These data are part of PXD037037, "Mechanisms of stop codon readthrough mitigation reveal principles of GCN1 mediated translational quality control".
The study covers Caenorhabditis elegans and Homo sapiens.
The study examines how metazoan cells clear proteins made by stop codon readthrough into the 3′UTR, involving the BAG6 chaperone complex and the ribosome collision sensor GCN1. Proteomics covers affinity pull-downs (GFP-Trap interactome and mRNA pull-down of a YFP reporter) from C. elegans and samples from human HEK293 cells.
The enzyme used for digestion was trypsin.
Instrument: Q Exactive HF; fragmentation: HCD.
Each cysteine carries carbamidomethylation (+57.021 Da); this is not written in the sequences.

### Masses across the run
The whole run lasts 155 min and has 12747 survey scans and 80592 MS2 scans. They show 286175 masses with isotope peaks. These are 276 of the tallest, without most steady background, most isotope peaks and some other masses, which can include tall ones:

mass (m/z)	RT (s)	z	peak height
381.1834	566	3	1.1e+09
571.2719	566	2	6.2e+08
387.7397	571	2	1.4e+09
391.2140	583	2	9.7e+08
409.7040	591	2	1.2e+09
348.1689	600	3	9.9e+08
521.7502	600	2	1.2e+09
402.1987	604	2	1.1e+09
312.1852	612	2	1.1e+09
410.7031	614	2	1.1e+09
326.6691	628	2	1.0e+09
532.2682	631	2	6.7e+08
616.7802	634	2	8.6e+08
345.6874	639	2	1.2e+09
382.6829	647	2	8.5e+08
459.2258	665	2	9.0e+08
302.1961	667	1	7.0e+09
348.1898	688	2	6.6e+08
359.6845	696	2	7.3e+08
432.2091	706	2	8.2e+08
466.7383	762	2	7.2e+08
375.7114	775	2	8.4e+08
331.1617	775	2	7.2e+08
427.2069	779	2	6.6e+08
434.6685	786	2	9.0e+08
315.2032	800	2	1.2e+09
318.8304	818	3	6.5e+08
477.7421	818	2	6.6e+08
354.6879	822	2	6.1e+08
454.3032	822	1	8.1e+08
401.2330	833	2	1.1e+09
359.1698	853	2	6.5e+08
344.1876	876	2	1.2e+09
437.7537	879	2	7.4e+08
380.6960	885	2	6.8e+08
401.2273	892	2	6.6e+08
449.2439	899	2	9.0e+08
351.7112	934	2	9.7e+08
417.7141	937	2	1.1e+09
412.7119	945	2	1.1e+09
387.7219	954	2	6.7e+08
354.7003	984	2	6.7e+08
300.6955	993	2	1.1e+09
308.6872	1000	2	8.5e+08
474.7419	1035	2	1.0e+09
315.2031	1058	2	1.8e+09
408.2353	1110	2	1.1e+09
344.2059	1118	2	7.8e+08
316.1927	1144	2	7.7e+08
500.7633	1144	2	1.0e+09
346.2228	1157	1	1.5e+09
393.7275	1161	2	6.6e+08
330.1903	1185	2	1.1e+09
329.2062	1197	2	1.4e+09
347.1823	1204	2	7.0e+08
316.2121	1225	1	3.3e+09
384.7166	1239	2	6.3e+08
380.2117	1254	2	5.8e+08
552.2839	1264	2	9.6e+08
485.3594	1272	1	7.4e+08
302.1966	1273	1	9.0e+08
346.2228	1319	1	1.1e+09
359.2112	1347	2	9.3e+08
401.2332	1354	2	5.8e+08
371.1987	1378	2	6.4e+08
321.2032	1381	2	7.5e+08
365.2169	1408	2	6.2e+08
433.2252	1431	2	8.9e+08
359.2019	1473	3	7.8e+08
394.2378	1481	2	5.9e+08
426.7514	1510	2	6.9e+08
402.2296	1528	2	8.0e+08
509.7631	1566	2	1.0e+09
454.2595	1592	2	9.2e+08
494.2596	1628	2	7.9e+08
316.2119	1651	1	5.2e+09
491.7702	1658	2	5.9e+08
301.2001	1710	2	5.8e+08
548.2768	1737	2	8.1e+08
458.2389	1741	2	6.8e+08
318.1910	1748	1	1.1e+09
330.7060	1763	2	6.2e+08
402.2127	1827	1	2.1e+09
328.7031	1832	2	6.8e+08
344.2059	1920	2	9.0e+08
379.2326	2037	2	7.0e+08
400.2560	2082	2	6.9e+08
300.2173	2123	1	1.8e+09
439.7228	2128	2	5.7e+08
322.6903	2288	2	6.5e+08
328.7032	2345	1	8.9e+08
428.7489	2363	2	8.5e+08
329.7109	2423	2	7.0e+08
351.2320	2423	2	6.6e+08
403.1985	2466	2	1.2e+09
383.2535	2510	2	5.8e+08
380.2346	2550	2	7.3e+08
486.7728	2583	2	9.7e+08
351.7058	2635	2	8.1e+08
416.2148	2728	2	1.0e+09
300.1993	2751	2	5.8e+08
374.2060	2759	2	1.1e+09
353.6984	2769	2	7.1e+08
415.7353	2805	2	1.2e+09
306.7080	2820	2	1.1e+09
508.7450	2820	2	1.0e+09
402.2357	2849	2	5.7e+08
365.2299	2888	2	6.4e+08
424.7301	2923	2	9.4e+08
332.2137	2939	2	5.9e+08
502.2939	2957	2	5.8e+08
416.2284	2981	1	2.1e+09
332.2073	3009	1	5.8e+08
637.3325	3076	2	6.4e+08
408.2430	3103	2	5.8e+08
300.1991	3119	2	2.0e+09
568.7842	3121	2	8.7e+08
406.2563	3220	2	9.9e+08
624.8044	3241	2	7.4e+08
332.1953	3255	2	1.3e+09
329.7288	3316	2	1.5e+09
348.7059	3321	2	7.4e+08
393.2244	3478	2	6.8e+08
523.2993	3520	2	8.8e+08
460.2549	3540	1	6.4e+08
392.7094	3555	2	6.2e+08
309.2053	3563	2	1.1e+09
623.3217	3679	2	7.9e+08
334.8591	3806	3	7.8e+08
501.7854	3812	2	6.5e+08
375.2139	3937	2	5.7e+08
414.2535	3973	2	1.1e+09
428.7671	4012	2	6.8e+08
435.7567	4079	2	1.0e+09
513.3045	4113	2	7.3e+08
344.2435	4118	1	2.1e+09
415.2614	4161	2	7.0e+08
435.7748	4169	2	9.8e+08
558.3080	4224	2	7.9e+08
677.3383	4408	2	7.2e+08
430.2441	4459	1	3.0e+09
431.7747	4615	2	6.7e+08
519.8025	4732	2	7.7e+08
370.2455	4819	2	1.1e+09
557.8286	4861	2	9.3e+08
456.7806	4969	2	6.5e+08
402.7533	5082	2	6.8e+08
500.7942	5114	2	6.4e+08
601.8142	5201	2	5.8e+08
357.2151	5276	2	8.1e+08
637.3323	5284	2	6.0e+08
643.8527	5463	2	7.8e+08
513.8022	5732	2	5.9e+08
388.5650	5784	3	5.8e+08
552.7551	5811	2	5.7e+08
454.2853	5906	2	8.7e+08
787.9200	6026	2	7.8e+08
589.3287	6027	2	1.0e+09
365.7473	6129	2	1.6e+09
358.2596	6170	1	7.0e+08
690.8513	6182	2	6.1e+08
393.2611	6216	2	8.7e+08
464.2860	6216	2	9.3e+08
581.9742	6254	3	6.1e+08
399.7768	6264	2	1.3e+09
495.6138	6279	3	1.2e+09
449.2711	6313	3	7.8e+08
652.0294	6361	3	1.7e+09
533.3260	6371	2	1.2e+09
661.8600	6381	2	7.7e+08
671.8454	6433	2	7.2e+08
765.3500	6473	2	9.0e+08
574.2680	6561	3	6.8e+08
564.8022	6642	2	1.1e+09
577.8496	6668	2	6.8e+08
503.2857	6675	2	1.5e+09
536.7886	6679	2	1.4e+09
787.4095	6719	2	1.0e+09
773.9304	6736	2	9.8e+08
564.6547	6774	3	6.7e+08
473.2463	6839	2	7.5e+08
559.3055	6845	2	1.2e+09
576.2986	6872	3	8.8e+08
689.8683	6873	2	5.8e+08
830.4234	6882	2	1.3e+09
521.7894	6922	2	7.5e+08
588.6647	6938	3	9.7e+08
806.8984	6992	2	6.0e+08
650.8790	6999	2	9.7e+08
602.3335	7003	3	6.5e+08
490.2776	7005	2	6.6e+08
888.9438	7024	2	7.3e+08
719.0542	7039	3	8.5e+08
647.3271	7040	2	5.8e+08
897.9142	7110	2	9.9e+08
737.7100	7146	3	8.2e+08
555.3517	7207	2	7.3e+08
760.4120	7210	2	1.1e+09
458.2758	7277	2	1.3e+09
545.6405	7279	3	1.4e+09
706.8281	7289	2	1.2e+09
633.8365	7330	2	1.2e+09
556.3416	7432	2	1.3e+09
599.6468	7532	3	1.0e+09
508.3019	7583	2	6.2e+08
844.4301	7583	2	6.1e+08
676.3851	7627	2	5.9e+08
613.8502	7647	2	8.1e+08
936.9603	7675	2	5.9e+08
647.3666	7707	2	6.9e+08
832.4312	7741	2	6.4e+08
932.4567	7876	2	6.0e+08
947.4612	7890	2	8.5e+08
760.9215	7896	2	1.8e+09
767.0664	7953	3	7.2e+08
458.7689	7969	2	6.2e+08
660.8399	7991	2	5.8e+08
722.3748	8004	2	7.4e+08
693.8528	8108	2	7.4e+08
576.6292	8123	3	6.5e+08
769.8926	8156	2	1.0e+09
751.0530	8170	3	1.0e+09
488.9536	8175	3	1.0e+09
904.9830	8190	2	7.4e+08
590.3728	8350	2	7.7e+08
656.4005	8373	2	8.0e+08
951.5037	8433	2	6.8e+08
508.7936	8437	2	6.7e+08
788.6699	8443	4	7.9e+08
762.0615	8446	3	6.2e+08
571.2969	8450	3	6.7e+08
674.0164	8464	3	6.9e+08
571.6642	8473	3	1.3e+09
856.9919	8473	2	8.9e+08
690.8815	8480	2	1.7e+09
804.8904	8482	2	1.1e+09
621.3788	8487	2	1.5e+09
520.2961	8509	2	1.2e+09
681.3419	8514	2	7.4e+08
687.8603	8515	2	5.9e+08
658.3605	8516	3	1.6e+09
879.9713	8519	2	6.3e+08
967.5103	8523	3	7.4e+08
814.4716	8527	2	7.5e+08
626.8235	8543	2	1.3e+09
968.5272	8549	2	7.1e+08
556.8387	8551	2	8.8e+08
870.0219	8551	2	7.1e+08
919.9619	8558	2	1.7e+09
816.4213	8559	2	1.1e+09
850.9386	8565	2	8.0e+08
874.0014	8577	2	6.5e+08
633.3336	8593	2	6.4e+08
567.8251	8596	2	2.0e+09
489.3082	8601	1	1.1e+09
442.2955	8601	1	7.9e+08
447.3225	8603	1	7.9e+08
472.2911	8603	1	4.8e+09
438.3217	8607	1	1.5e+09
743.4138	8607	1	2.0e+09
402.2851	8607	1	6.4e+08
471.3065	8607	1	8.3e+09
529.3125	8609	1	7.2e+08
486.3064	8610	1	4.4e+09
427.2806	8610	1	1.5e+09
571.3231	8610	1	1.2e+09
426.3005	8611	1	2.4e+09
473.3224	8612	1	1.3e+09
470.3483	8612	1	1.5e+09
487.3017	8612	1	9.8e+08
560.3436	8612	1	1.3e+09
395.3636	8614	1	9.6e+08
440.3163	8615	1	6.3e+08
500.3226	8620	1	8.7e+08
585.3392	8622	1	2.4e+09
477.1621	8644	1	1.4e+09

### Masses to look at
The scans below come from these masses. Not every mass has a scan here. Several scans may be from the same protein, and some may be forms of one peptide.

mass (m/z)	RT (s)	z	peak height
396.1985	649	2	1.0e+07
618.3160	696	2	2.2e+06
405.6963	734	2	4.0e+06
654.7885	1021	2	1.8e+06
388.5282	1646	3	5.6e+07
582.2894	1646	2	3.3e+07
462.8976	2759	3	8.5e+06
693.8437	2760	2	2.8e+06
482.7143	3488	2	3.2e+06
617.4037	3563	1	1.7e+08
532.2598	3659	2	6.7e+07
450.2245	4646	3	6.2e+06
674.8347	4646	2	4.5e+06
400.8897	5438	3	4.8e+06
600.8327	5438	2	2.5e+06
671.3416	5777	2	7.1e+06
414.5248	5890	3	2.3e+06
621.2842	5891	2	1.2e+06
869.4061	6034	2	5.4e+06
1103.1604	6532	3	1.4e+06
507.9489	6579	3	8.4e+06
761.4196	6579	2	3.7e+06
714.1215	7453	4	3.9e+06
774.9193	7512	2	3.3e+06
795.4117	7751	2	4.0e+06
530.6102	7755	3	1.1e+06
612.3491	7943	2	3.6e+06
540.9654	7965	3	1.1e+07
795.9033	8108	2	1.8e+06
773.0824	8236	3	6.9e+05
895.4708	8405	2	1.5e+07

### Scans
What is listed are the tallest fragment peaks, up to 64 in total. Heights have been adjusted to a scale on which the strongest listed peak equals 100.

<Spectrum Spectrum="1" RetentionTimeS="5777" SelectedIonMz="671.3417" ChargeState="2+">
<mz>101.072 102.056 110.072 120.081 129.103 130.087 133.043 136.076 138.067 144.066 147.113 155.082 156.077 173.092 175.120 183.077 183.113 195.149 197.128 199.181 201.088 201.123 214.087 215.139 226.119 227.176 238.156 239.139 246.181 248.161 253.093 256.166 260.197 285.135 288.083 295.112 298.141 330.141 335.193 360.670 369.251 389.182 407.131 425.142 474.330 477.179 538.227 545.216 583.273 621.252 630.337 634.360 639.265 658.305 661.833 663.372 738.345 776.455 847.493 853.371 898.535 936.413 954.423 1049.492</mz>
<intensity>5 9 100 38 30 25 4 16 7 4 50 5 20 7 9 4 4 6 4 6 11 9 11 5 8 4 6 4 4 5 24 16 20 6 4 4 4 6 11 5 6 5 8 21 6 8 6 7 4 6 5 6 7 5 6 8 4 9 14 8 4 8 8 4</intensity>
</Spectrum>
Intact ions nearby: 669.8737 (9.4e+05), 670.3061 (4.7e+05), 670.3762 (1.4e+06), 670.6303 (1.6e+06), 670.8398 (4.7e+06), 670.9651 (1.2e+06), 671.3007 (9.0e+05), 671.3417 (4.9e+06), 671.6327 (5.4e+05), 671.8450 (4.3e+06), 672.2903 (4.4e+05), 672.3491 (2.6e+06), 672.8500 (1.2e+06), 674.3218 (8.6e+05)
Leading candidate: EAFM(ox)ALNTLSTK, probability 99%
From: Metaxin-1 homolog (mtx-1, O45503)
Matched peaks: y_1 (147.113), y_2 (248.161), y_3 (335.193), y_6 (663.372), y_7 (776.455), y_8 (847.493), b_2 (201.088), y_1-H2O (129.103), y_1-NH3 (130.087), b_2-H2O (183.077), b_4-H2O (477.179), a_1 (102.056), a_2 (173.092), immonium F (120.081)

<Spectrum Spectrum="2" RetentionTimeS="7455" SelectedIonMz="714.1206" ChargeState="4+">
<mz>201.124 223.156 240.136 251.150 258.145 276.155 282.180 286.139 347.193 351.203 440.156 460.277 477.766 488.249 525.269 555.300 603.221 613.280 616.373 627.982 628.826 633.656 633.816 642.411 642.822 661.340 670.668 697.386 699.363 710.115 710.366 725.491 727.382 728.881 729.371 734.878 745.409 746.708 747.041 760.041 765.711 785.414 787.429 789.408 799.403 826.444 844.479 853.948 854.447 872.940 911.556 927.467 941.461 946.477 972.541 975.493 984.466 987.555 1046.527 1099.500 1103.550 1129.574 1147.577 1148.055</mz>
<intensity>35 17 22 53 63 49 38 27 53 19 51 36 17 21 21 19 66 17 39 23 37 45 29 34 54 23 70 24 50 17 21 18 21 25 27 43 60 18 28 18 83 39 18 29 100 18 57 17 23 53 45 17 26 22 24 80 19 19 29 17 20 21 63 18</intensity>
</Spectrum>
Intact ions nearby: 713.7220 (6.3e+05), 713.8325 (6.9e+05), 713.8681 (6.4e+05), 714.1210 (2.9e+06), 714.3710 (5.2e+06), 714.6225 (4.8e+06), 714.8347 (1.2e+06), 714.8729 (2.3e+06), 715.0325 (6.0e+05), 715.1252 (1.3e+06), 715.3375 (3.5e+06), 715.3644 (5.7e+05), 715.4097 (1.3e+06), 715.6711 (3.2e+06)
Leading candidate: VFRNETLDATHLAEFHQVEGVIAEK, probability 99%
From: phenylalanine--tRNA ligase (fars-1, Q9GYS8)
Matched peaks: y_2 (276.155), y_3 (347.193), y_4 (460.277), y_6 (616.373), y_7 (745.409), y_8 (844.479), y_9 (972.541), y_10++ (555.300), y_13++ (728.881), y_14++ (785.414), y_15++ (853.948), b_8 (975.493), b_8++ (488.249), b_9 (1046.527), b_10 (1147.577), b_11++ (642.822), b_12++ (699.363), b_13++ (734.878), b_14++ (799.403), b_15++ (872.940), b_16++ (941.461), b_16+++ (627.982), b_17+++ (670.668), b_19+++ (746.708), b_20++ (1148.055), b_20+++ (765.711), y_2-H2O (258.145), y_9-H2O++ (477.766), b_6-H2O (729.371), b_10-H2O (1129.574), b_11-H2O++ (633.816), int(HL-CO) (223.156), int(HL) (251.150), int(VEG) (286.139), b_19+++ 13C (747.041), y_15++ 13C (854.447)

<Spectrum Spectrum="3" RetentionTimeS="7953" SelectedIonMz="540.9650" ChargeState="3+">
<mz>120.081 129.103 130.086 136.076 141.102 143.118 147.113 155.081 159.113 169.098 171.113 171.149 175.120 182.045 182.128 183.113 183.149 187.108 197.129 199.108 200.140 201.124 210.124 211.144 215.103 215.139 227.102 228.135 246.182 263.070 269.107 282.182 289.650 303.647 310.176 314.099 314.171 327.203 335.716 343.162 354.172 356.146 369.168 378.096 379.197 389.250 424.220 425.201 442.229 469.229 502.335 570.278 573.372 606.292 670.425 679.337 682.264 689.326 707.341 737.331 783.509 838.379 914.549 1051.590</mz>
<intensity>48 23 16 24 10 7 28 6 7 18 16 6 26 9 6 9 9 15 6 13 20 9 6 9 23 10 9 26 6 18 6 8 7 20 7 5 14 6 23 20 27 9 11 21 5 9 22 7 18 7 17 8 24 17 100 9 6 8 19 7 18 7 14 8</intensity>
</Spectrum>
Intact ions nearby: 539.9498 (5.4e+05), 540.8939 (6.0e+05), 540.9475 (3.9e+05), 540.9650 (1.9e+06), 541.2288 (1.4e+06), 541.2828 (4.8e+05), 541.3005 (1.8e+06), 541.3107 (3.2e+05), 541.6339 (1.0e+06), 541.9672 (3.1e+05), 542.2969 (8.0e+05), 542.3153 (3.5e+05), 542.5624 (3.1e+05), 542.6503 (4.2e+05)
Leading candidate: TPEELHMLPAITLR, probability 99%
From: Transmembrane protein (tag-280, Q9U3J2)
Matched peaks: y_1 (175.120), y_3 (389.250), y_4 (502.335), y_5 (573.372), y_6 (670.425), y_6++ (335.716), y_7 (783.509), y_8 (914.549), b_2 (199.108), b_5 (570.278), b_6 (707.341), b_6++ (354.172), b_7 (838.379), y_6-NH3++ (327.203), b_6-H2O (689.326), a_2 (171.113), a_6 (679.337), int(LPA) (282.182), int(PEE) (356.146), int(PEEL) (469.229), int(PEELH) (606.292), int(PEELHM) (737.331)

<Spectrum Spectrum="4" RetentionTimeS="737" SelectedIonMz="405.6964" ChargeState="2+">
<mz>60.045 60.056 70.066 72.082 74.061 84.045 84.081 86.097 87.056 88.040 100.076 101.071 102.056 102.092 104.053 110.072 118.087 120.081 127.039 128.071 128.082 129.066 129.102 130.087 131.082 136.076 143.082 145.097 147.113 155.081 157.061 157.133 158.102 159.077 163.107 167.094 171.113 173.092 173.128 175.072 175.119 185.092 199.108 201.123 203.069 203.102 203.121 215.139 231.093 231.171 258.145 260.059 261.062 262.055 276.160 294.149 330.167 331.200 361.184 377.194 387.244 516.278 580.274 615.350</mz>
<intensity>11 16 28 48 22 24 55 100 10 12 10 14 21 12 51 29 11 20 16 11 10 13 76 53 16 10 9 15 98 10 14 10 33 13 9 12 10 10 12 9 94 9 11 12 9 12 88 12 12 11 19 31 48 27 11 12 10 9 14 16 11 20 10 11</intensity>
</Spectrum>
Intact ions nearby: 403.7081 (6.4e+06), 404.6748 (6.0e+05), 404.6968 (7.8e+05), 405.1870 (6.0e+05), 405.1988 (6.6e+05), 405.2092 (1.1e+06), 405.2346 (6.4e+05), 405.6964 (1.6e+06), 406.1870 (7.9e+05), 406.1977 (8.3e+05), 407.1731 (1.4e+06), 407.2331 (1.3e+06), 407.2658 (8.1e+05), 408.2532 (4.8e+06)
Leading candidate: MVNATM(ox)K, probability 90%
From: Mitochondrial import inner membrane translocase subunit TIM23 (timm-23, Q9XVQ2)
Matched peaks: y_1 (147.113), y_2 (294.149), y_5 (580.274), y_1-H2O (129.102), y_1-NH3 (130.087), y_3-CH4SO (331.200), y_5-CH4SO (516.278), y_6-CH4SO (615.350), a_2 (203.121), immonium V (72.082), immonium T (74.061), immonium K-NH3 (84.081), immonium N (87.056), immonium M (104.053)

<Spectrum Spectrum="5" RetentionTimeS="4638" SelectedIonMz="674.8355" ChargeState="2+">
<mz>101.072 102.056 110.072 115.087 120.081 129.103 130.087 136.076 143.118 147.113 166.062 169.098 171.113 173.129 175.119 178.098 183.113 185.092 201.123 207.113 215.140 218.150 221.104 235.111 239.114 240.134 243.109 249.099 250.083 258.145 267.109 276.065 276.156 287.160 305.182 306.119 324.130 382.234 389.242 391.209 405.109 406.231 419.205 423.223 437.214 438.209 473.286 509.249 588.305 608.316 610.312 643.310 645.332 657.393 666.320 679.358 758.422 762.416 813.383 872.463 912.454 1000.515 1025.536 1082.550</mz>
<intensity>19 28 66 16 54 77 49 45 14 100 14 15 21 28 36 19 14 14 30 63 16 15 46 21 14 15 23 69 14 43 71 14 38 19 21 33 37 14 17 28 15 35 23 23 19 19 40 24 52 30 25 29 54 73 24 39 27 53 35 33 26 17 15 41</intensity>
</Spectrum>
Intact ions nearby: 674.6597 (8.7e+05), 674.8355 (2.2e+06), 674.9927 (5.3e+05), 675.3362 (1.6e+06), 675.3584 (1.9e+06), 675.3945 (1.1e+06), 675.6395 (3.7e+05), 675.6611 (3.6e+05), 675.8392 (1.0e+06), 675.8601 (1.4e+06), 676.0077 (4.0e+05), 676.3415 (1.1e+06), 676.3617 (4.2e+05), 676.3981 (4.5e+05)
Leading candidate: EHGLVFMETSAK, probability 99%
From: Ras-related protein Rab-2 (unc-108, A0A2C9C2Y0)
Matched peaks: y_1 (147.113), y_2 (218.150), y_3 (305.182), y_4 (406.231), y_6 (666.320), y_7 (813.383), y_8 (912.454), y_9 (1025.536), y_10 (1082.550), y_11++ (610.312), b_2 (267.109), b_3 (324.130), b_4 (437.214), y_1-H2O (129.103), y_1-NH3 (130.087), y_2-NH3 (201.123), b_2-H2O (249.099), b_3-H2O (306.119), b_4-H2O (419.205), a_1 (102.056), a_2 (239.114), int(GL-CO) (143.118), int(GL) (171.113), immonium H (110.072), immonium F (120.081)

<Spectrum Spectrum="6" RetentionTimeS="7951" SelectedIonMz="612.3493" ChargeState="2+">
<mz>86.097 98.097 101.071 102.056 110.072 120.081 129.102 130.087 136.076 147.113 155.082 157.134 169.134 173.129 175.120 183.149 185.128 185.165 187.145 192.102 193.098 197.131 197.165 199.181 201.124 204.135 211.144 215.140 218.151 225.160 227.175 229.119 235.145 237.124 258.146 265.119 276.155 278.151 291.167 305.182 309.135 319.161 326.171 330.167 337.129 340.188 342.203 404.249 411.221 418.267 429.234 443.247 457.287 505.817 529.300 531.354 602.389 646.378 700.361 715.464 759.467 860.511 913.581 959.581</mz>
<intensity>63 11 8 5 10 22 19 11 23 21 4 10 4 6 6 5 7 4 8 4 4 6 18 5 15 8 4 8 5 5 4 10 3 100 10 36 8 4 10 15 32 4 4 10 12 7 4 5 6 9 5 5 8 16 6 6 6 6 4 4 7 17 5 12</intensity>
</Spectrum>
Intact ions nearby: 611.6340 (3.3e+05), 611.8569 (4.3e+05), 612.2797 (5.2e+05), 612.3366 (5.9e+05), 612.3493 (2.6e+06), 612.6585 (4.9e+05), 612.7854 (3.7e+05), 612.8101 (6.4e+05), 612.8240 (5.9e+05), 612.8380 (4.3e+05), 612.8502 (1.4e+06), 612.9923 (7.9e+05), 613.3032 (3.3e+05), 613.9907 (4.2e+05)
Leading candidate: TYVTLDILSAK, probability 99%
From: Transthyretin-like protein 15 (ttr-15, Q22288)
Matched peaks: y_1 (147.113), y_2 (218.151), y_3 (305.182), y_4 (418.267), y_5 (531.354), y_6 (646.378), y_7 (759.467), y_8 (860.511), y_9 (959.581), b_2 (265.119), y_1-H2O (129.102), y_1-NH3 (130.087), y_2-NH3 (201.124), a_2 (237.124), int(TL-CO) (187.145), int(TL-H2O) (197.131), int(IL-CO) (199.181), int(TL) (215.140), int(IL) (227.175), int(LD) (229.119), int(TLD) (330.167), int(LDI) (342.203), int(VTLD) (429.234), immonium L/I (86.097), immonium Y (136.076)

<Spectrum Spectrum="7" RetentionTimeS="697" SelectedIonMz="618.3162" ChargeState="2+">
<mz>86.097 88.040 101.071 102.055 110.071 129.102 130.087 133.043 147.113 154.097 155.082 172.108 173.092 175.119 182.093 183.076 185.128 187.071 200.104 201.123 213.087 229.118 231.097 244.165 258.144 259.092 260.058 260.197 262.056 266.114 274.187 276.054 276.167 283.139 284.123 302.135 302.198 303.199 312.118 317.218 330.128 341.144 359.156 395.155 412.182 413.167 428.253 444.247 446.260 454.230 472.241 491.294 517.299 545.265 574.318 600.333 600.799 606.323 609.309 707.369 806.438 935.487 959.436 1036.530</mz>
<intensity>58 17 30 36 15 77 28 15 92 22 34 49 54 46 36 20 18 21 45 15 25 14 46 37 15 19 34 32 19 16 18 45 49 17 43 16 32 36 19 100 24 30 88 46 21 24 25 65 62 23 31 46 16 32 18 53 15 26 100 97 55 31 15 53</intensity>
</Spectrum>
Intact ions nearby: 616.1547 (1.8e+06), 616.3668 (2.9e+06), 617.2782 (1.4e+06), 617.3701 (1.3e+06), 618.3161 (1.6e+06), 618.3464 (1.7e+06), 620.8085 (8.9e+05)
Leading candidate: QATEVTDSTRK, probability 99%
From: phenylalanine--tRNA ligase (fars-1, Q9GYS8)
Matched peaks: y_1 (147.113), y_4 (491.294), y_5 (606.323), y_6 (707.369), y_7 (806.438), y_8 (935.487), y_9 (1036.530), b_2 (200.104), b_10++ (545.265), y_1-H2O (129.102), y_1-NH3 (130.087), b_2-H2O (182.093), b_2-NH3 (183.076), b_3-H2O (283.139), b_3-NH3 (284.123), b_4-H2O (412.182), b_4-NH3 (413.167), a_1 (101.071), a_2 (172.108), p-H2O++ (609.309), int(ATE) (302.135), immonium D (88.040), immonium E (102.055)

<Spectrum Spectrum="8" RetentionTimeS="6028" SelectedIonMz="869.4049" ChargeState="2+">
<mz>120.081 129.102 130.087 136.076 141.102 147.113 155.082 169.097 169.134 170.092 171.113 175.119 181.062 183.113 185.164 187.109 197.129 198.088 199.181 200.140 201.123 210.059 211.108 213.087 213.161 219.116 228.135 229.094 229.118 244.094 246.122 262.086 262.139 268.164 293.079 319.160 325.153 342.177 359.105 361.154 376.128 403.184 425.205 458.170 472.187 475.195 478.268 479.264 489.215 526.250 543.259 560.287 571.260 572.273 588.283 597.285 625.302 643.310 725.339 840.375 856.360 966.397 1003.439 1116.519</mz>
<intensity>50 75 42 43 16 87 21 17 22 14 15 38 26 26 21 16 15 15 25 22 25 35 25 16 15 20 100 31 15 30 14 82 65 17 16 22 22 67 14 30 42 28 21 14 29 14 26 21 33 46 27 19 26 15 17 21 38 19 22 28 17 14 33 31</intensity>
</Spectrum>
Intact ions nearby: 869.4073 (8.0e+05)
Leading candidate: unknown

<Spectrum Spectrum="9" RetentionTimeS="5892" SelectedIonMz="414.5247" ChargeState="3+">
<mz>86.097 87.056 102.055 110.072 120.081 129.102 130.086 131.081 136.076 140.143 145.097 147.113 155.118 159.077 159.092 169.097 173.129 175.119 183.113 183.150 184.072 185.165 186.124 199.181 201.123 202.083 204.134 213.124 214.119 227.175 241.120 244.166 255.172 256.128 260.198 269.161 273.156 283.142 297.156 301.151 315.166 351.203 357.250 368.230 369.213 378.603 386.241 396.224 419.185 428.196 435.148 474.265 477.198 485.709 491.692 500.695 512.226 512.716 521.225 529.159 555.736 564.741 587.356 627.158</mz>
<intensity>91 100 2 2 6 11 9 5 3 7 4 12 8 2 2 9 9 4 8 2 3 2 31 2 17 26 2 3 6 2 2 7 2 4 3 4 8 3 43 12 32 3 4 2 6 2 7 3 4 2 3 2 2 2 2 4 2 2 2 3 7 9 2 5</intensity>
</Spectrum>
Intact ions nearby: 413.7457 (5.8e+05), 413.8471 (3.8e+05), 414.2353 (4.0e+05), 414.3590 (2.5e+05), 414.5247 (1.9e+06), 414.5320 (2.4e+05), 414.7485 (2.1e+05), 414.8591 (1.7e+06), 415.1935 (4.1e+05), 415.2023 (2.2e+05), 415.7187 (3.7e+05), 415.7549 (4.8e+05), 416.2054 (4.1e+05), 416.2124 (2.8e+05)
Leading candidate: LSADEADELLK with a calcium ion in place of two protons (+37.947 Da) (unlocalised), probability 90%
From: Myosin, essential light chain (mlc-3, P53014)
Matched peaks: y_1 (147.113), y_2 (260.198), y_7++ (428.196), y_8++ (485.709), y_9++ (521.225), y_10++ (564.741), b_2 (201.123), y_1-H2O (129.102), y_1-NH3 (130.086), y_7-H2O++ (419.185), y_8-NH3++ (477.198), y_9-H2O++ (512.226), y_9-NH3++ (512.716), y_10-H2O++ (555.736), b_2-H2O (183.113), a_2 (173.129), a_3 (244.166), immonium L/I (86.097), immonium E (102.055)

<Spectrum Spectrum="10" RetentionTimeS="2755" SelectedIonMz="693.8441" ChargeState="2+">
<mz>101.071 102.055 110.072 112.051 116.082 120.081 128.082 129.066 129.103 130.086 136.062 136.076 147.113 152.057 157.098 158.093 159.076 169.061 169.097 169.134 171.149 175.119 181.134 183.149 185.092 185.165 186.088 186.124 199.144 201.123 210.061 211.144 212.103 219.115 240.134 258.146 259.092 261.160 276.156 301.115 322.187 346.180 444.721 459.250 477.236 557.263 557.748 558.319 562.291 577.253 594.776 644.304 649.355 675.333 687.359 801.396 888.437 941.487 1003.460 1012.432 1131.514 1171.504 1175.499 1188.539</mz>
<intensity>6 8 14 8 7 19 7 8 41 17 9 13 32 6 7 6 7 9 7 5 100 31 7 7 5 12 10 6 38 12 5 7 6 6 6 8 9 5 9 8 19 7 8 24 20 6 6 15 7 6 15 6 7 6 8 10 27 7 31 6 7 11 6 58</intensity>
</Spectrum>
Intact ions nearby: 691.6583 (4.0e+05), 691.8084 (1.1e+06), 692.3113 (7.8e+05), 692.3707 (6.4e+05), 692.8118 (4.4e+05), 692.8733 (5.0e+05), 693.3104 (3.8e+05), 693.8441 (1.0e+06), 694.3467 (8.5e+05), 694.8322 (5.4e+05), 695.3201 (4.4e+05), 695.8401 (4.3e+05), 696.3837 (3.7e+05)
Leading candidate: VVGQDSNEVHFR, probability 99%
From: Small ubiquitin-related modifier (smo-1, P55853)
Matched peaks: y_1 (175.119), y_2 (322.187), y_3 (459.250), y_4 (558.319), y_5 (687.359), y_6 (801.396), y_7 (888.437), y_7++ (444.721), y_8 (1003.460), y_9 (1131.514), y_10 (1188.539), y_10++ (594.776), y_11++ (644.304), b_2 (199.144), y_1-NH3 (158.093), y_9-H2O++ (557.263), y_9-NH3++ (557.748), y_10-NH3 (1171.504), b_2-H2O (181.134), a_2 (171.149), int(VG-CO) (129.103), int(VG) (157.098), int(GQ) (186.088), int(GQD) (301.115), immonium Q (101.071), immonium E (102.055), immonium H (110.072), immonium F (120.081)

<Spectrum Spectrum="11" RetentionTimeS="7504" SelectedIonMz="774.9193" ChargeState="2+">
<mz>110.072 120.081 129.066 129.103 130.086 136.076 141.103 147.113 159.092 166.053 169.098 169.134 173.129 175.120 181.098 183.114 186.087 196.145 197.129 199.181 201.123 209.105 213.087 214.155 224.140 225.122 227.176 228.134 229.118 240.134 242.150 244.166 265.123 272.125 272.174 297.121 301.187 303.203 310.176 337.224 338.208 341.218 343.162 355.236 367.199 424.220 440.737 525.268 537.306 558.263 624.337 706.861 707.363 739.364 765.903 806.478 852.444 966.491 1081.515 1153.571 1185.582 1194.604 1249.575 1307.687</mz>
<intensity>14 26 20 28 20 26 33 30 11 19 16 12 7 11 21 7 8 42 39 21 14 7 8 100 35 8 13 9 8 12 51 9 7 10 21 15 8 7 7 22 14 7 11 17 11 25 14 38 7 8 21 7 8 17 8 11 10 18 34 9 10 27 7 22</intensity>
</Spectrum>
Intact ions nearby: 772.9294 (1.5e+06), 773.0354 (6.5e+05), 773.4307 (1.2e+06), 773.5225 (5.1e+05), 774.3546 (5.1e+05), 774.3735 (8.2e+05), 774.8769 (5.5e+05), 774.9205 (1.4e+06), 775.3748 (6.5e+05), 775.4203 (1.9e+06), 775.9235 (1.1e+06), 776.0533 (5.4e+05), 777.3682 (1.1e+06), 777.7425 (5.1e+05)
Leading candidate: QIIIDNLDVTGGYK, probability 99%
From: DnaJ homolog dnj-2 (dnj-2, Q17433)
Matched peaks: y_1 (147.113), y_2 (310.176), y_3 (367.199), y_4 (424.220), y_5 (525.268), y_6 (624.337), y_7 (739.364), y_8 (852.444), y_9 (966.491), y_10 (1081.515), y_11 (1194.604), y_12 (1307.687), b_2 (242.150), b_3 (355.236), y_1-H2O (129.103), y_1-NH3 (130.086), b_2-H2O (224.140), b_2-NH3 (225.122), b_3-H2O (337.224), b_3-NH3 (338.208), a_2 (214.155), int(VT-CO) (173.129), int(VT-H2O) (183.114), int(II-CO) (199.181), int(VT) (201.123), int(II) (227.176), int(NL) (228.134), int(ID) (229.118), int(IDN) (343.162), immonium Y (136.076)

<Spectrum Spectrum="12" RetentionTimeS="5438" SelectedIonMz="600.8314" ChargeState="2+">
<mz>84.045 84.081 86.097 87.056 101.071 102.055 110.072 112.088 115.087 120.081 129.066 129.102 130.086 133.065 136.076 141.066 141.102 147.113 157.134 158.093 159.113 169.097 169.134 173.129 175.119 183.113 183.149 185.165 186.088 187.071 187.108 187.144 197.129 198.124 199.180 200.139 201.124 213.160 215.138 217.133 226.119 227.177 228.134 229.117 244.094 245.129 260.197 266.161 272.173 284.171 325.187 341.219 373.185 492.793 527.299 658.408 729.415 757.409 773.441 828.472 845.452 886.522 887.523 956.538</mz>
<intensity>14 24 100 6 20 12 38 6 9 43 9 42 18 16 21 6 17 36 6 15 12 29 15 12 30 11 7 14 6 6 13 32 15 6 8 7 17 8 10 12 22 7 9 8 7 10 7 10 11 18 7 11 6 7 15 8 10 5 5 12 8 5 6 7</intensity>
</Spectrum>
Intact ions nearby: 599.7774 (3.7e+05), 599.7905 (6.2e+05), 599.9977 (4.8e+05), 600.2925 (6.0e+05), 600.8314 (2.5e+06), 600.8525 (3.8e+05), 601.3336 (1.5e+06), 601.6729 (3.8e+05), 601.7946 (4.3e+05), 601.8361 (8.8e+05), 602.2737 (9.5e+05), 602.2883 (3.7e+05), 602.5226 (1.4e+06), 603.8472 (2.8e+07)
Leading candidate: FPQVQAFVHK, probability 99%
From: Selenoprotein F (CELE_Y76B12C.3, Q9N4C6)
Matched peaks: y_1 (147.113), y_2 (284.171), y_6 (729.415), y_7 (828.472), y_8 (956.538), y_9++ (527.299), b_2 (245.129), b_3 (373.185), y_1-H2O (129.102), y_1-NH3 (130.086), y_2-H2O (266.161), a_2 (217.133), int(PQV) (325.187), immonium Q-NH3 (84.045), immonium K-NH3 (84.081), immonium Q (101.071), immonium H (110.072), immonium F (120.081)

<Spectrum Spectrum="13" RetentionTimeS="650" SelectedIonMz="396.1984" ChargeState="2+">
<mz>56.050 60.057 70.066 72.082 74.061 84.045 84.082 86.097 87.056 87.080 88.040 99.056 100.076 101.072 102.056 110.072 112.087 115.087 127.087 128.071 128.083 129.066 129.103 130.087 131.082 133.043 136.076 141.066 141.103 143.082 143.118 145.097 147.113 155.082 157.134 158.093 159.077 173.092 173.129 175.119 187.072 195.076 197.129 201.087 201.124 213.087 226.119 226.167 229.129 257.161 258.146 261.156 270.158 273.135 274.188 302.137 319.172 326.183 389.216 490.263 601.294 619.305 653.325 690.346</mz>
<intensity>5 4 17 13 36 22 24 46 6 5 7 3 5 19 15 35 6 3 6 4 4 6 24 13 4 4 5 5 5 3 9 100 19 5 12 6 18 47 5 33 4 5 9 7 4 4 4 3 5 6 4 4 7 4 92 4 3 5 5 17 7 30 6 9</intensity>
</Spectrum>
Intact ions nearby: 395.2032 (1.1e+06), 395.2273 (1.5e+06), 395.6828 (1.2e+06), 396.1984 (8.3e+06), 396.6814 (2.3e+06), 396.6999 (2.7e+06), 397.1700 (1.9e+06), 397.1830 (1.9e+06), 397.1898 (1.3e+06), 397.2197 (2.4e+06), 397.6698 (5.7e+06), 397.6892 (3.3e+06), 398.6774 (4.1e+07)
Leading candidate: TAETDVR, probability 98%
From: phenylalanine--tRNA ligase (fars-1, Q9GYS8)
Matched peaks: y_1 (175.119), y_2 (274.188), y_3 (389.216), y_4 (490.263), y_5 (619.305), y_6 (690.346), b_2 (173.092), b_3 (302.137), y_1-NH3 (158.093), y_2-NH3 (257.161), y_5-H2O (601.294), b_2-H2O (155.082), a_1 (74.061), a_2 (145.097), int(AE) (201.087), immonium V (72.082), immonium E-H2O (84.045), immonium D (88.040), immonium E (102.056), immonium R-NH3 (112.087)

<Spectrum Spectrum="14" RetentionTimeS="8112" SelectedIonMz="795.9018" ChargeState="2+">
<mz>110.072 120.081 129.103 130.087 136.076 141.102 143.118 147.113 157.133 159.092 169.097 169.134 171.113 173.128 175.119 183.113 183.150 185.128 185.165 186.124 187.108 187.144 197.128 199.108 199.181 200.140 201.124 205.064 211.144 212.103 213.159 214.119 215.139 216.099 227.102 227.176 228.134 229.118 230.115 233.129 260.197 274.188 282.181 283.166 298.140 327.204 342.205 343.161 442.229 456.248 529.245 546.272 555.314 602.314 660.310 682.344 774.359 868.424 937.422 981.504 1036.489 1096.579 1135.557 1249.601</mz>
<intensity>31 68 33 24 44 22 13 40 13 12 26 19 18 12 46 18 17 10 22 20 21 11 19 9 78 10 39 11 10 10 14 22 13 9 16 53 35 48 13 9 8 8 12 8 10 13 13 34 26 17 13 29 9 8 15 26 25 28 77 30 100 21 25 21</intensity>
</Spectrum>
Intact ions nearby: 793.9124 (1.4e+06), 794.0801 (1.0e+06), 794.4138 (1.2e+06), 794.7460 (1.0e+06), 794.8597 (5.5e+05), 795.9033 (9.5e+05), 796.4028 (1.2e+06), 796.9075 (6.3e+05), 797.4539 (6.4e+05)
Leading candidate: IDLNVVYNN(deam)PICR, probability 70%; alternatively IDLNVVYN(deam)NPICR, probability 5%
Too few site-determining ions to place the modification firmly.
From: phenylalanine--tRNA ligase (fars-1, Q9GYS8), if the peptide is right
Matched peaks (first sequence): y_1 (175.119), y_5 (660.310), y_6 (774.359), y_7 (937.422), y_8 (1036.489), y_9 (1135.557), y_10 (1249.601), b_2 (229.118), b_3 (342.205), b_4 (456.248), b_5 (555.314), a_2 (201.124), int(LNV) (327.204), int(DLN) (343.161), int(DLNV) (442.229), immonium Y (136.076)

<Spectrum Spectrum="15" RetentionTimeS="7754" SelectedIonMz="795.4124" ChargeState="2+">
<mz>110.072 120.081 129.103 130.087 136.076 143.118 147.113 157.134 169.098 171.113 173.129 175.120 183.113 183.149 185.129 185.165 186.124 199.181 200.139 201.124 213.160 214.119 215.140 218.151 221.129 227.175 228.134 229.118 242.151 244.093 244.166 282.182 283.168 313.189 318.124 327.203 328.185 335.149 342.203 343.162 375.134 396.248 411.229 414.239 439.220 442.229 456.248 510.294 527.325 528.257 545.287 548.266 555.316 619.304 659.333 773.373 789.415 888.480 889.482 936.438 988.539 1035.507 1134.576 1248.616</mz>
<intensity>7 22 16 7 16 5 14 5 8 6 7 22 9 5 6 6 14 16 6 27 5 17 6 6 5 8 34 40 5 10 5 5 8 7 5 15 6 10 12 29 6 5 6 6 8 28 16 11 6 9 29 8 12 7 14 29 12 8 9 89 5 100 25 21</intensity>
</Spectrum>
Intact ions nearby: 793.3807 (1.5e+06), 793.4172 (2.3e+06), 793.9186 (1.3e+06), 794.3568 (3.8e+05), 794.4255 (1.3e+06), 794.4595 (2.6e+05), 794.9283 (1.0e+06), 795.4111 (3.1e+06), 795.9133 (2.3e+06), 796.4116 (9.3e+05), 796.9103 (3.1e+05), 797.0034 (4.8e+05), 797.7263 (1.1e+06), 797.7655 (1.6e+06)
Leading candidate: IDLNVVYNNPICR, probability 99%
From: phenylalanine--tRNA ligase (fars-1, Q9GYS8)
Matched peaks: y_1 (175.120), y_2 (335.149), y_4 (545.287), y_5 (659.333), y_6 (773.373), y_7 (936.438), y_8 (1035.507), y_9 (1134.576), y_10 (1248.616), b_2 (229.118), b_3 (342.203), b_4 (456.248), b_5 (555.316), y_2-NH3 (318.124), y_4-NH3 (528.257), b_4-NH3 (439.220), a_2 (201.124), int(NV-CO) (186.124), int(LN-CO) (200.139), int(NV) (214.119), int(LN) (228.134), int(NVV) (313.189), int(LNV) (327.203), int(DLN) (343.162), int(DLNV) (442.229), immonium Y (136.076)

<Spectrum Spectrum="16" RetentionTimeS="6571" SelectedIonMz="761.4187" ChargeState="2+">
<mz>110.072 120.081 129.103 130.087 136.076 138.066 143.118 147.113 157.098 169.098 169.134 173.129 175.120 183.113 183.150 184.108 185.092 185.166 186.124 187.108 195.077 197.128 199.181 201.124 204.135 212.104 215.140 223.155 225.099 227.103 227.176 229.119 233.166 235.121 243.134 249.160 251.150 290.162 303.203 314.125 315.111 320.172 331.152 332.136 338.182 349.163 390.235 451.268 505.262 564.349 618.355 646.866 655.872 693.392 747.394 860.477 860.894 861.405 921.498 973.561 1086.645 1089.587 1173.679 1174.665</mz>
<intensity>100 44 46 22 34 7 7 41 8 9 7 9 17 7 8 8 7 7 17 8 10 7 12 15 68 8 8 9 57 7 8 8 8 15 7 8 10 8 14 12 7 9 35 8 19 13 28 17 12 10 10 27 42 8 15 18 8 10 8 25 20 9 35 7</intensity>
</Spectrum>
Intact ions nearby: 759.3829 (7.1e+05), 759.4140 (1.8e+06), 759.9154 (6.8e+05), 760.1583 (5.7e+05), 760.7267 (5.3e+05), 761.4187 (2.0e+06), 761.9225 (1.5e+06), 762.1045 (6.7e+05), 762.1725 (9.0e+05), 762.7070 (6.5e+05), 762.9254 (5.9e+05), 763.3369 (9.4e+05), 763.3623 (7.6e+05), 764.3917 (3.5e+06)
Leading candidate: NPHSIIIELDSVGK, probability 99%
From: Strictosidine synthase conserved region domain-containing protein (CELE_F57C2.5, O62265)
Matched peaks: y_1 (147.113), y_2 (204.135), y_3 (303.203), y_4 (390.235), y_5 (505.262), y_6 (618.355), y_7 (747.394), y_8 (860.477), y_9 (973.561), y_10 (1086.645), y_11 (1173.679), y_12++ (655.872), b_2 (212.104), b_3 (349.163), y_1-H2O (129.103), y_1-NH3 (130.087), y_2-H2O (186.124), y_2-NH3 (187.108), y_12-H2O++ (646.866), b_2-NH3 (195.077), b_3-H2O (331.152), b_3-NH3 (332.136), a_2 (184.108), int(VG) (157.098), int(SI-CO) (173.129), int(SI-H2O) (183.113), int(II-CO) (199.181), int(SI) (201.124), int(IE-CO) (215.140), int(HS) (225.099), int(II) (227.176), int(LD) (229.119), int(PH) (235.121), int(IE) (243.134), int(HSI-H2O) (320.172), int(HSI) (338.182), int(HSII) (451.268), immonium H (110.072)

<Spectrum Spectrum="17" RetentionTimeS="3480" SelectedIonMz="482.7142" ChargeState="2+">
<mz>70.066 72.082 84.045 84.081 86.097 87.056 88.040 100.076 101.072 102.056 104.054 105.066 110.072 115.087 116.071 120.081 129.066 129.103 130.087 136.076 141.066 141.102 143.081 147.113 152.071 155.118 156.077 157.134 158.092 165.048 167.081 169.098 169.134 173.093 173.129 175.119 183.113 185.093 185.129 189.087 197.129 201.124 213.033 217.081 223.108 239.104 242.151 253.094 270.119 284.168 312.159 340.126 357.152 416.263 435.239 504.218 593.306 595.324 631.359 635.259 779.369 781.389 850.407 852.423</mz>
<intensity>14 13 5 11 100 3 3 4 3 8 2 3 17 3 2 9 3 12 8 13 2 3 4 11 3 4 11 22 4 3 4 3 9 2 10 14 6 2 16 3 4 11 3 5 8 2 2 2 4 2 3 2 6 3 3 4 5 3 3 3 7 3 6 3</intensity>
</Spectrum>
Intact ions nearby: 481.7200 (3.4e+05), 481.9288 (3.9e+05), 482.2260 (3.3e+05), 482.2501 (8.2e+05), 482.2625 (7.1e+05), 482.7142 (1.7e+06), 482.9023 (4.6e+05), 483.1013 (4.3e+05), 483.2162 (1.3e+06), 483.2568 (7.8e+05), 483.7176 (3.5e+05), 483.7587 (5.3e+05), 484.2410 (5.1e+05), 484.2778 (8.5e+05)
Leading candidate: LSEMFSNH, probability 99%
From: Mitochondrial import inner membrane translocase subunit TIM23 (timm-23, Q9XVQ2)
Matched peaks: y_1 (156.077), y_2 (270.119), y_3 (357.152), y_4 (504.218), y_5 (635.259), b_2 (201.124), y_2-NH3 (253.094), y_3-NH3 (340.126), b_2-H2O (183.113), a_2 (173.129), int(SE-CO) (189.087), int(SE) (217.081), immonium E-H2O (84.045), immonium L/I (86.097), immonium N (87.056), immonium E (102.056), immonium M (104.054), immonium H (110.072), immonium F (120.081)

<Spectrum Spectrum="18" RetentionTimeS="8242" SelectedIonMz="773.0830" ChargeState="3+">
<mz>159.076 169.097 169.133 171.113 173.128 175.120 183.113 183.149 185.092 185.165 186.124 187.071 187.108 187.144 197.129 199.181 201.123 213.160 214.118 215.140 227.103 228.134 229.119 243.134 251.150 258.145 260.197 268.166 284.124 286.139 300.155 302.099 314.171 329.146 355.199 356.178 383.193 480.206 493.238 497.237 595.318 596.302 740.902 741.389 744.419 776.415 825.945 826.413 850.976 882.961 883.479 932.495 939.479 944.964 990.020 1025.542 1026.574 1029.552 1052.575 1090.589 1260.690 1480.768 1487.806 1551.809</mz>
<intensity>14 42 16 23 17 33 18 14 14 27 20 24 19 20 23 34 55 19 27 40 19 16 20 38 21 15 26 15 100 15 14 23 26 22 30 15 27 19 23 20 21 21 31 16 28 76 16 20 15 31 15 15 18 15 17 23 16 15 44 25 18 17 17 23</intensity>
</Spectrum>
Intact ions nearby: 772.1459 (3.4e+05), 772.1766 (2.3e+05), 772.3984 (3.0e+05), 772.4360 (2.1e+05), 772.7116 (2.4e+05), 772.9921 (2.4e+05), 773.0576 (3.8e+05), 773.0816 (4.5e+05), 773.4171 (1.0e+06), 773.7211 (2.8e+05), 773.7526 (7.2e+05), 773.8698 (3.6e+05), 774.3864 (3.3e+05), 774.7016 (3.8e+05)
Leading candidate: GLPADVNVAGYGLSLERPTM(ox)IK, probability 90%; alternatively GLPADVNVAGYGLSLERP(ox)TMIK, probability 10%
Too few site-determining ions to place the modification firmly.
From: phenylalanine--tRNA ligase (fars-1, Q9GYS8)
Matched peaks (first sequence): y_2 (260.197), y_9 (1090.589), y_11 (1260.690), y_13 (1480.768), y_13++ (740.902), y_14 (1551.809), y_14++ (776.415), y_15++ (825.945), y_16++ (882.961), y_17++ (932.495), y_18++ (990.020), y_19++ (1025.542), b_2 (171.113), b_3 (268.166), y_6-NH3 (744.419), int(VAG) (228.134), int(GLS) (258.145), int(PAD) (284.124), int(ADV) (286.139), int(DVN) (329.146), int(PADV) (383.193), int(PADVN) (497.237), int(PADVNV) (596.302)

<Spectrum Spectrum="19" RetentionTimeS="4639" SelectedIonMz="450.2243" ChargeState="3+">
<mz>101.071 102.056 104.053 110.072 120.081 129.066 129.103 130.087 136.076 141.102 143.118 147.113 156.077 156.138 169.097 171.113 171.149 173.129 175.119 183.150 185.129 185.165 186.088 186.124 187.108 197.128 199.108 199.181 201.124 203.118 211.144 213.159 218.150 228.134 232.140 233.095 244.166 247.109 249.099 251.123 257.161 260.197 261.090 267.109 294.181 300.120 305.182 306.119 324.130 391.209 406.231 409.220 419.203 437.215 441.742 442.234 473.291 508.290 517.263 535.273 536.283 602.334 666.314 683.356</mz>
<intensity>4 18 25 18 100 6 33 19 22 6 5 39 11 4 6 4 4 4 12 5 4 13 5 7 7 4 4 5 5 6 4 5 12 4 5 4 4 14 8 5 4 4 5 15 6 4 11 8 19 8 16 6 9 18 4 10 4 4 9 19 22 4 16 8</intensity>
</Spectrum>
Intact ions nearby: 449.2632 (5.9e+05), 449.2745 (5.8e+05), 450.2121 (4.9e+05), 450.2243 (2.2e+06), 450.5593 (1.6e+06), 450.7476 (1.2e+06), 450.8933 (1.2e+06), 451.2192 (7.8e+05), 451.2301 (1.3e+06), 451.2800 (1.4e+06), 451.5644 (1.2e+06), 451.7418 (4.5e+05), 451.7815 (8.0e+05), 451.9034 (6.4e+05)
Same neutral mass as scan 5, at another charge and at about the same time. Recurring here: that scan's b_2, b_3, b_4, y_1, y_2, y_3, y_4 and y_6.
Leading candidate: EHGLVFMETSAK, probability 99%
From: Ras-related protein Rab-2 (unc-108, A0A2C9C2Y0)
Matched peaks: y_1 (147.113), y_2 (218.150), y_3 (305.182), y_4 (406.231), y_5 (535.273), y_6 (666.314), b_2 (267.109), b_3 (324.130), b_4 (437.215), b_5 (536.283), b_6 (683.356), y_1-H2O (129.103), y_1-NH3 (130.087), y_2-NH3 (201.124), y_5-H2O (517.263), b_2-H2O (249.099), b_3-H2O (306.119), b_4-H2O (419.203), a_1 (102.056), a_4 (409.220), a_5 (508.290), int(GL-CO) (143.118), int(GL) (171.113), int(LV-CO) (185.165), int(LV) (213.159), int(ME-CO) (233.095), int(ME) (261.090), immonium M (104.053), immonium H (110.072), immonium F (120.081)

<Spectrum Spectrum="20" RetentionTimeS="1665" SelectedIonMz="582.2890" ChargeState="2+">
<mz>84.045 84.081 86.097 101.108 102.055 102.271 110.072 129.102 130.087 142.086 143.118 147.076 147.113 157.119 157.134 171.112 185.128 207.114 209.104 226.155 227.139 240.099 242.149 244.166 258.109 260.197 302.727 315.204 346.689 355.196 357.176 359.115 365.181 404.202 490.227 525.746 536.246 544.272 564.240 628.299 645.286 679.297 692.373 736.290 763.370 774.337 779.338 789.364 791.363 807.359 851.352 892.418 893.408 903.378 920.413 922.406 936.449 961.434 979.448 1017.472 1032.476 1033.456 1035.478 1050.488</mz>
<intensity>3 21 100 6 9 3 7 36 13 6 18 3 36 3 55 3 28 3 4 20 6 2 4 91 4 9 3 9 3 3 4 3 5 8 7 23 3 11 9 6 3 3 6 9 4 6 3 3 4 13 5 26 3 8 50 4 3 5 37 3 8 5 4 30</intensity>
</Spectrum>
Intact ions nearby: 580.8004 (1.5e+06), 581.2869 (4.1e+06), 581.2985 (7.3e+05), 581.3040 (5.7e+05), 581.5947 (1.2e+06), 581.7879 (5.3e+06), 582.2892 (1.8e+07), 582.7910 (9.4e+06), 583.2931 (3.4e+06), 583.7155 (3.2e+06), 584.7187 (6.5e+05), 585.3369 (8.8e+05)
Leading candidate: LAGDDRYEPK, probability 99%
From: COX5B-domain-containing protein (cox-5b, P90849)
Matched peaks: y_1 (147.113), y_2 (244.166), y_5 (692.373), y_5++ (346.689), y_6++ (404.202), y_8 (979.448), y_8++ (490.227), y_9 (1050.488), y_9++ (525.746), b_2 (185.128), b_3 (242.149), b_4 (357.176), b_6 (628.299), b_7 (791.363), b_8 (920.413), b_9 (1017.472), y_1-H2O (129.102), y_1-NH3 (130.087), y_2-H2O (226.155), y_2-NH3 (227.139), y_3-H2O (355.196), y_8-H2O (961.434), y_9-H2O (1032.476), y_9-NH3 (1033.456), b_7-NH3 (774.337), b_8-NH3 (903.378), a_2 (157.134), a_7 (763.370), a_8 (892.418), int(DRYE) (564.240), immonium E-H2O (84.045), immonium K-NH3 (84.081), immonium L/I (86.097), immonium K (101.108), immonium E (102.055)

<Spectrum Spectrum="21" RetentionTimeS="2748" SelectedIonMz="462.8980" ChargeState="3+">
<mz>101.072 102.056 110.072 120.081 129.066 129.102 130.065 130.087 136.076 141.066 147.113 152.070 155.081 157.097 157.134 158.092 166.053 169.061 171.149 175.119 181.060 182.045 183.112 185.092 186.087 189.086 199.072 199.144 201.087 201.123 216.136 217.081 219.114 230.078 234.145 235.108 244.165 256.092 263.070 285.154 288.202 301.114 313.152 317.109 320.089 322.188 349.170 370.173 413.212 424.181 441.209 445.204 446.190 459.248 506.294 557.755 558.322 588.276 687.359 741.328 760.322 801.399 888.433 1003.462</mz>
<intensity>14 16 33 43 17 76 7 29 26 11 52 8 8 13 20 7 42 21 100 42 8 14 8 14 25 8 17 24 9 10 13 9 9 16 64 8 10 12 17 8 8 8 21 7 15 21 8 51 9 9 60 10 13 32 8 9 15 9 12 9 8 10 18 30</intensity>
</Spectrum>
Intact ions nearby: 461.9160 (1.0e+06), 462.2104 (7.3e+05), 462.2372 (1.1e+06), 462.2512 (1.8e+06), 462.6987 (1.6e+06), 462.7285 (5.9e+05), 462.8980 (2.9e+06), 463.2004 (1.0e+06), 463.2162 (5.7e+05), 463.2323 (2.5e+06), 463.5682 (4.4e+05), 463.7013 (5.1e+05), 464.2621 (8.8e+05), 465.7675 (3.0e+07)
The same neutral mass as scan 10, at another charge and at about the same time. The peaks in common include that scan's b_2, y_1, y_2, y_3, y_5, y_6, y_7 and y_8.
Leading candidate: VVGQDSNEVHFR, probability 99%
From: Small ubiquitin-related modifier (smo-1, P55853)
Matched peaks: y_1 (175.119), y_2 (322.188), y_3 (459.248), y_5 (687.359), y_6 (801.399), y_7 (888.433), y_8 (1003.462), b_2 (199.144), y_1-NH3 (158.092), y_9-NH3++ (557.755), a_2 (171.149), int(VGQ) (285.154), int(GQD) (301.114), int(DSN) (317.109), immonium Q (101.072), immonium E (102.056), immonium H (110.072), immonium F (120.081)

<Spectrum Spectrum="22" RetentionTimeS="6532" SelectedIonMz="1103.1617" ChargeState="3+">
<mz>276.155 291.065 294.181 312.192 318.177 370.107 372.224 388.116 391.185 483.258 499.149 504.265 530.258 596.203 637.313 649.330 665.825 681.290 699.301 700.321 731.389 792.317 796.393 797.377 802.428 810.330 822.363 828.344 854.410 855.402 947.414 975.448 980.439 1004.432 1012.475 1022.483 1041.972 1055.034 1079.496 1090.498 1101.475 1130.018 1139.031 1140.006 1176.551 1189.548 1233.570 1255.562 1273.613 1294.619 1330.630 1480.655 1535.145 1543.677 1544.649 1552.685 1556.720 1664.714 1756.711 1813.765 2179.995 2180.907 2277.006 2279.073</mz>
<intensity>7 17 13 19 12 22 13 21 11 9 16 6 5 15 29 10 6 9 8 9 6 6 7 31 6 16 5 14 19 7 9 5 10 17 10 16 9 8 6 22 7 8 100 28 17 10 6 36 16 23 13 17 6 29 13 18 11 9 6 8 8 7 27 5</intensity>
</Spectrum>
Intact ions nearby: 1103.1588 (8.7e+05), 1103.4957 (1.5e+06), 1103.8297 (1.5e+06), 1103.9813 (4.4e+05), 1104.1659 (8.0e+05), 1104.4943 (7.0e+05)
Leading candidate: REYTVFTDQDPQYSENTEEEDGGLIDEK, probability 90%
From: Endoplasmic reticulum lectin 1 (CELE_Y105E8A.2, Q9NF22)
Matched peaks: y_2 (276.155), y_3 (391.185), y_4 (504.265), y_7 (731.389), y_9 (975.448), y_11 (1233.570), y_15 (1664.714), b_5 (649.330), b_6 (796.393), b_8 (1012.475), b_10 (1255.562), b_12 (1480.655), b_13++ (822.363)

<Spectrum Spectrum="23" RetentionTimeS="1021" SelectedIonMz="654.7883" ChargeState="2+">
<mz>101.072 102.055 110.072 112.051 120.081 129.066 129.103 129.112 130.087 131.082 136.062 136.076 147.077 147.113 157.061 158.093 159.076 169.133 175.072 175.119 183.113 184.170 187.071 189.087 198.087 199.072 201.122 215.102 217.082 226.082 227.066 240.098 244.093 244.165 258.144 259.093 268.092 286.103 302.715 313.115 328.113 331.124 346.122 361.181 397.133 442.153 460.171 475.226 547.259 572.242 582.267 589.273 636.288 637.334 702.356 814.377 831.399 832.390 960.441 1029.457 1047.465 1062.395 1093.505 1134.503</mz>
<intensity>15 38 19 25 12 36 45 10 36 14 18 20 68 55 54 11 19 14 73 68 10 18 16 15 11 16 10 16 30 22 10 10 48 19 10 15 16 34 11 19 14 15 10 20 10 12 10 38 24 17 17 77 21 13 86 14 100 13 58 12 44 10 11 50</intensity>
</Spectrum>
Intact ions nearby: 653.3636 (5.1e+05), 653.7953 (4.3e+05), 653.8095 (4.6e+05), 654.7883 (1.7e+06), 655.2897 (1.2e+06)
Leading candidate: SSSSEELNNGER, probability 99%
From: Glycoprotein (CELE_Y65A5A.2, D3KFX0)
Matched peaks: y_1 (175.119), y_3 (361.181), y_4 (475.226), y_5 (589.273), y_6 (702.356), y_7 (831.399), y_8 (960.441), y_9 (1047.465), y_10 (1134.503), b_2 (175.072), y_1-NH3 (158.093), y_5-NH3 (572.242), y_7-NH3 (814.377), y_9-H2O (1029.457), b_2-H2O (157.061), b_3-H2O (244.093), b_4-H2O (331.124), b_5-H2O (460.171), a_2 (147.077), int(GE-CO) (159.076), int(GE) (187.071), int(SE-CO) (189.087), int(SE-H2O) (199.072), int(SE) (217.082), int(EE) (259.093), immonium E (102.055), immonium R (129.112)

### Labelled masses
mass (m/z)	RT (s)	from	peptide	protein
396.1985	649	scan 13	TAETDVR	fars-1
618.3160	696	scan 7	QATEVTDSTRK	fars-1
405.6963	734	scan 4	MVNATM(ox)K	timm-23
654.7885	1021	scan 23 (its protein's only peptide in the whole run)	SSSSEELNNGER	Glycoprotein (D3KFX0) (rests on one peptide)
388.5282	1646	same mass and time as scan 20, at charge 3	LAGDDRYEPK	cox-5b
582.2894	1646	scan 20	LAGDDRYEPK	cox-5b
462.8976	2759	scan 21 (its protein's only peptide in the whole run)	VVGQDSNEVHFR	smo-1 (rests on one peptide)
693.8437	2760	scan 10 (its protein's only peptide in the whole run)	VVGQDSNEVHFR	smo-1 (rests on one peptide)
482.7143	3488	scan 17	LSEMFSNH	timm-23
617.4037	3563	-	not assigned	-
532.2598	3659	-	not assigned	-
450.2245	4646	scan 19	EHGLVFMETSAK	unc-108
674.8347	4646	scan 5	EHGLVFMETSAK	unc-108
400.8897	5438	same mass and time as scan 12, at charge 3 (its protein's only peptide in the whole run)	FPQVQAFVHK	Selenoprotein F (Q9N4C6) (rests on one peptide)
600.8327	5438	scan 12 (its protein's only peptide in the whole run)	FPQVQAFVHK	Selenoprotein F (Q9N4C6) (rests on one peptide)
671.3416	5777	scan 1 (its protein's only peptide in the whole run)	EAFM(ox)ALNTLSTK	mtx-1 (rests on one peptide)
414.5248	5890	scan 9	LSADEADELLK plus a calcium ion in place of two protons (+37.947 Da), site not determined	mlc-3
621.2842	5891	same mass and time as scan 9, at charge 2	LSADEADELLK plus a calcium ion in place of two protons (+37.947 Da), site not determined	mlc-3
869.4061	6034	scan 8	not assigned	-
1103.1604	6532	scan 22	REYTVFTDQDPQYSENTEEEDGGLIDEK	Endoplasmic reticulum lectin 1 (Q9NF22)
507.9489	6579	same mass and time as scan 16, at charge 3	NPHSIIIELDSVGK	Strictosidine synthase conserved region domain-containing protein (O62265)
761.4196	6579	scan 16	NPHSIIIELDSVGK	Strictosidine synthase conserved region domain-containing protein (O62265)
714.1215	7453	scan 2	VFRNETLDATHLAEFHQVEGVIAEK	fars-1
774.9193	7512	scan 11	QIIIDNLDVTGGYK	dnj-2
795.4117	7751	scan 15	IDLNVVYNNPICR	fars-1
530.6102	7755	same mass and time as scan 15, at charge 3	IDLNVVYNNPICR	fars-1
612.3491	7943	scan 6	TYVTLDILSAK	ttr-15
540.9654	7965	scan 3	TPEELHMLPAITLR	tag-280
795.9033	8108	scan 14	IDLNVVYNN(deam)PICR (uncertain)	fars-1, if the peptide is right
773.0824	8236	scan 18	GLPADVNVAGYGLSLERPTM(ox)IK (site uncertain)	fars-1
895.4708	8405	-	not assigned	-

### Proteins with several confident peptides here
- Scans 2, 7, 13, 15 and 18: 5 peptides of phenylalanine--tRNA ligase (fars-1, Q9GYS8). These scans cover residues 58-64, 185-195, 411-435, 502-523 and 537-549 of its 552 residues. Scan 14 may belong here too.
- Scans 4 and 17: 2 peptides of Mitochondrial import inner membrane translocase subunit TIM23 (timm-23, Q9XVQ2). These scans cover residues 150-156 and 235-242 of its 242 residues.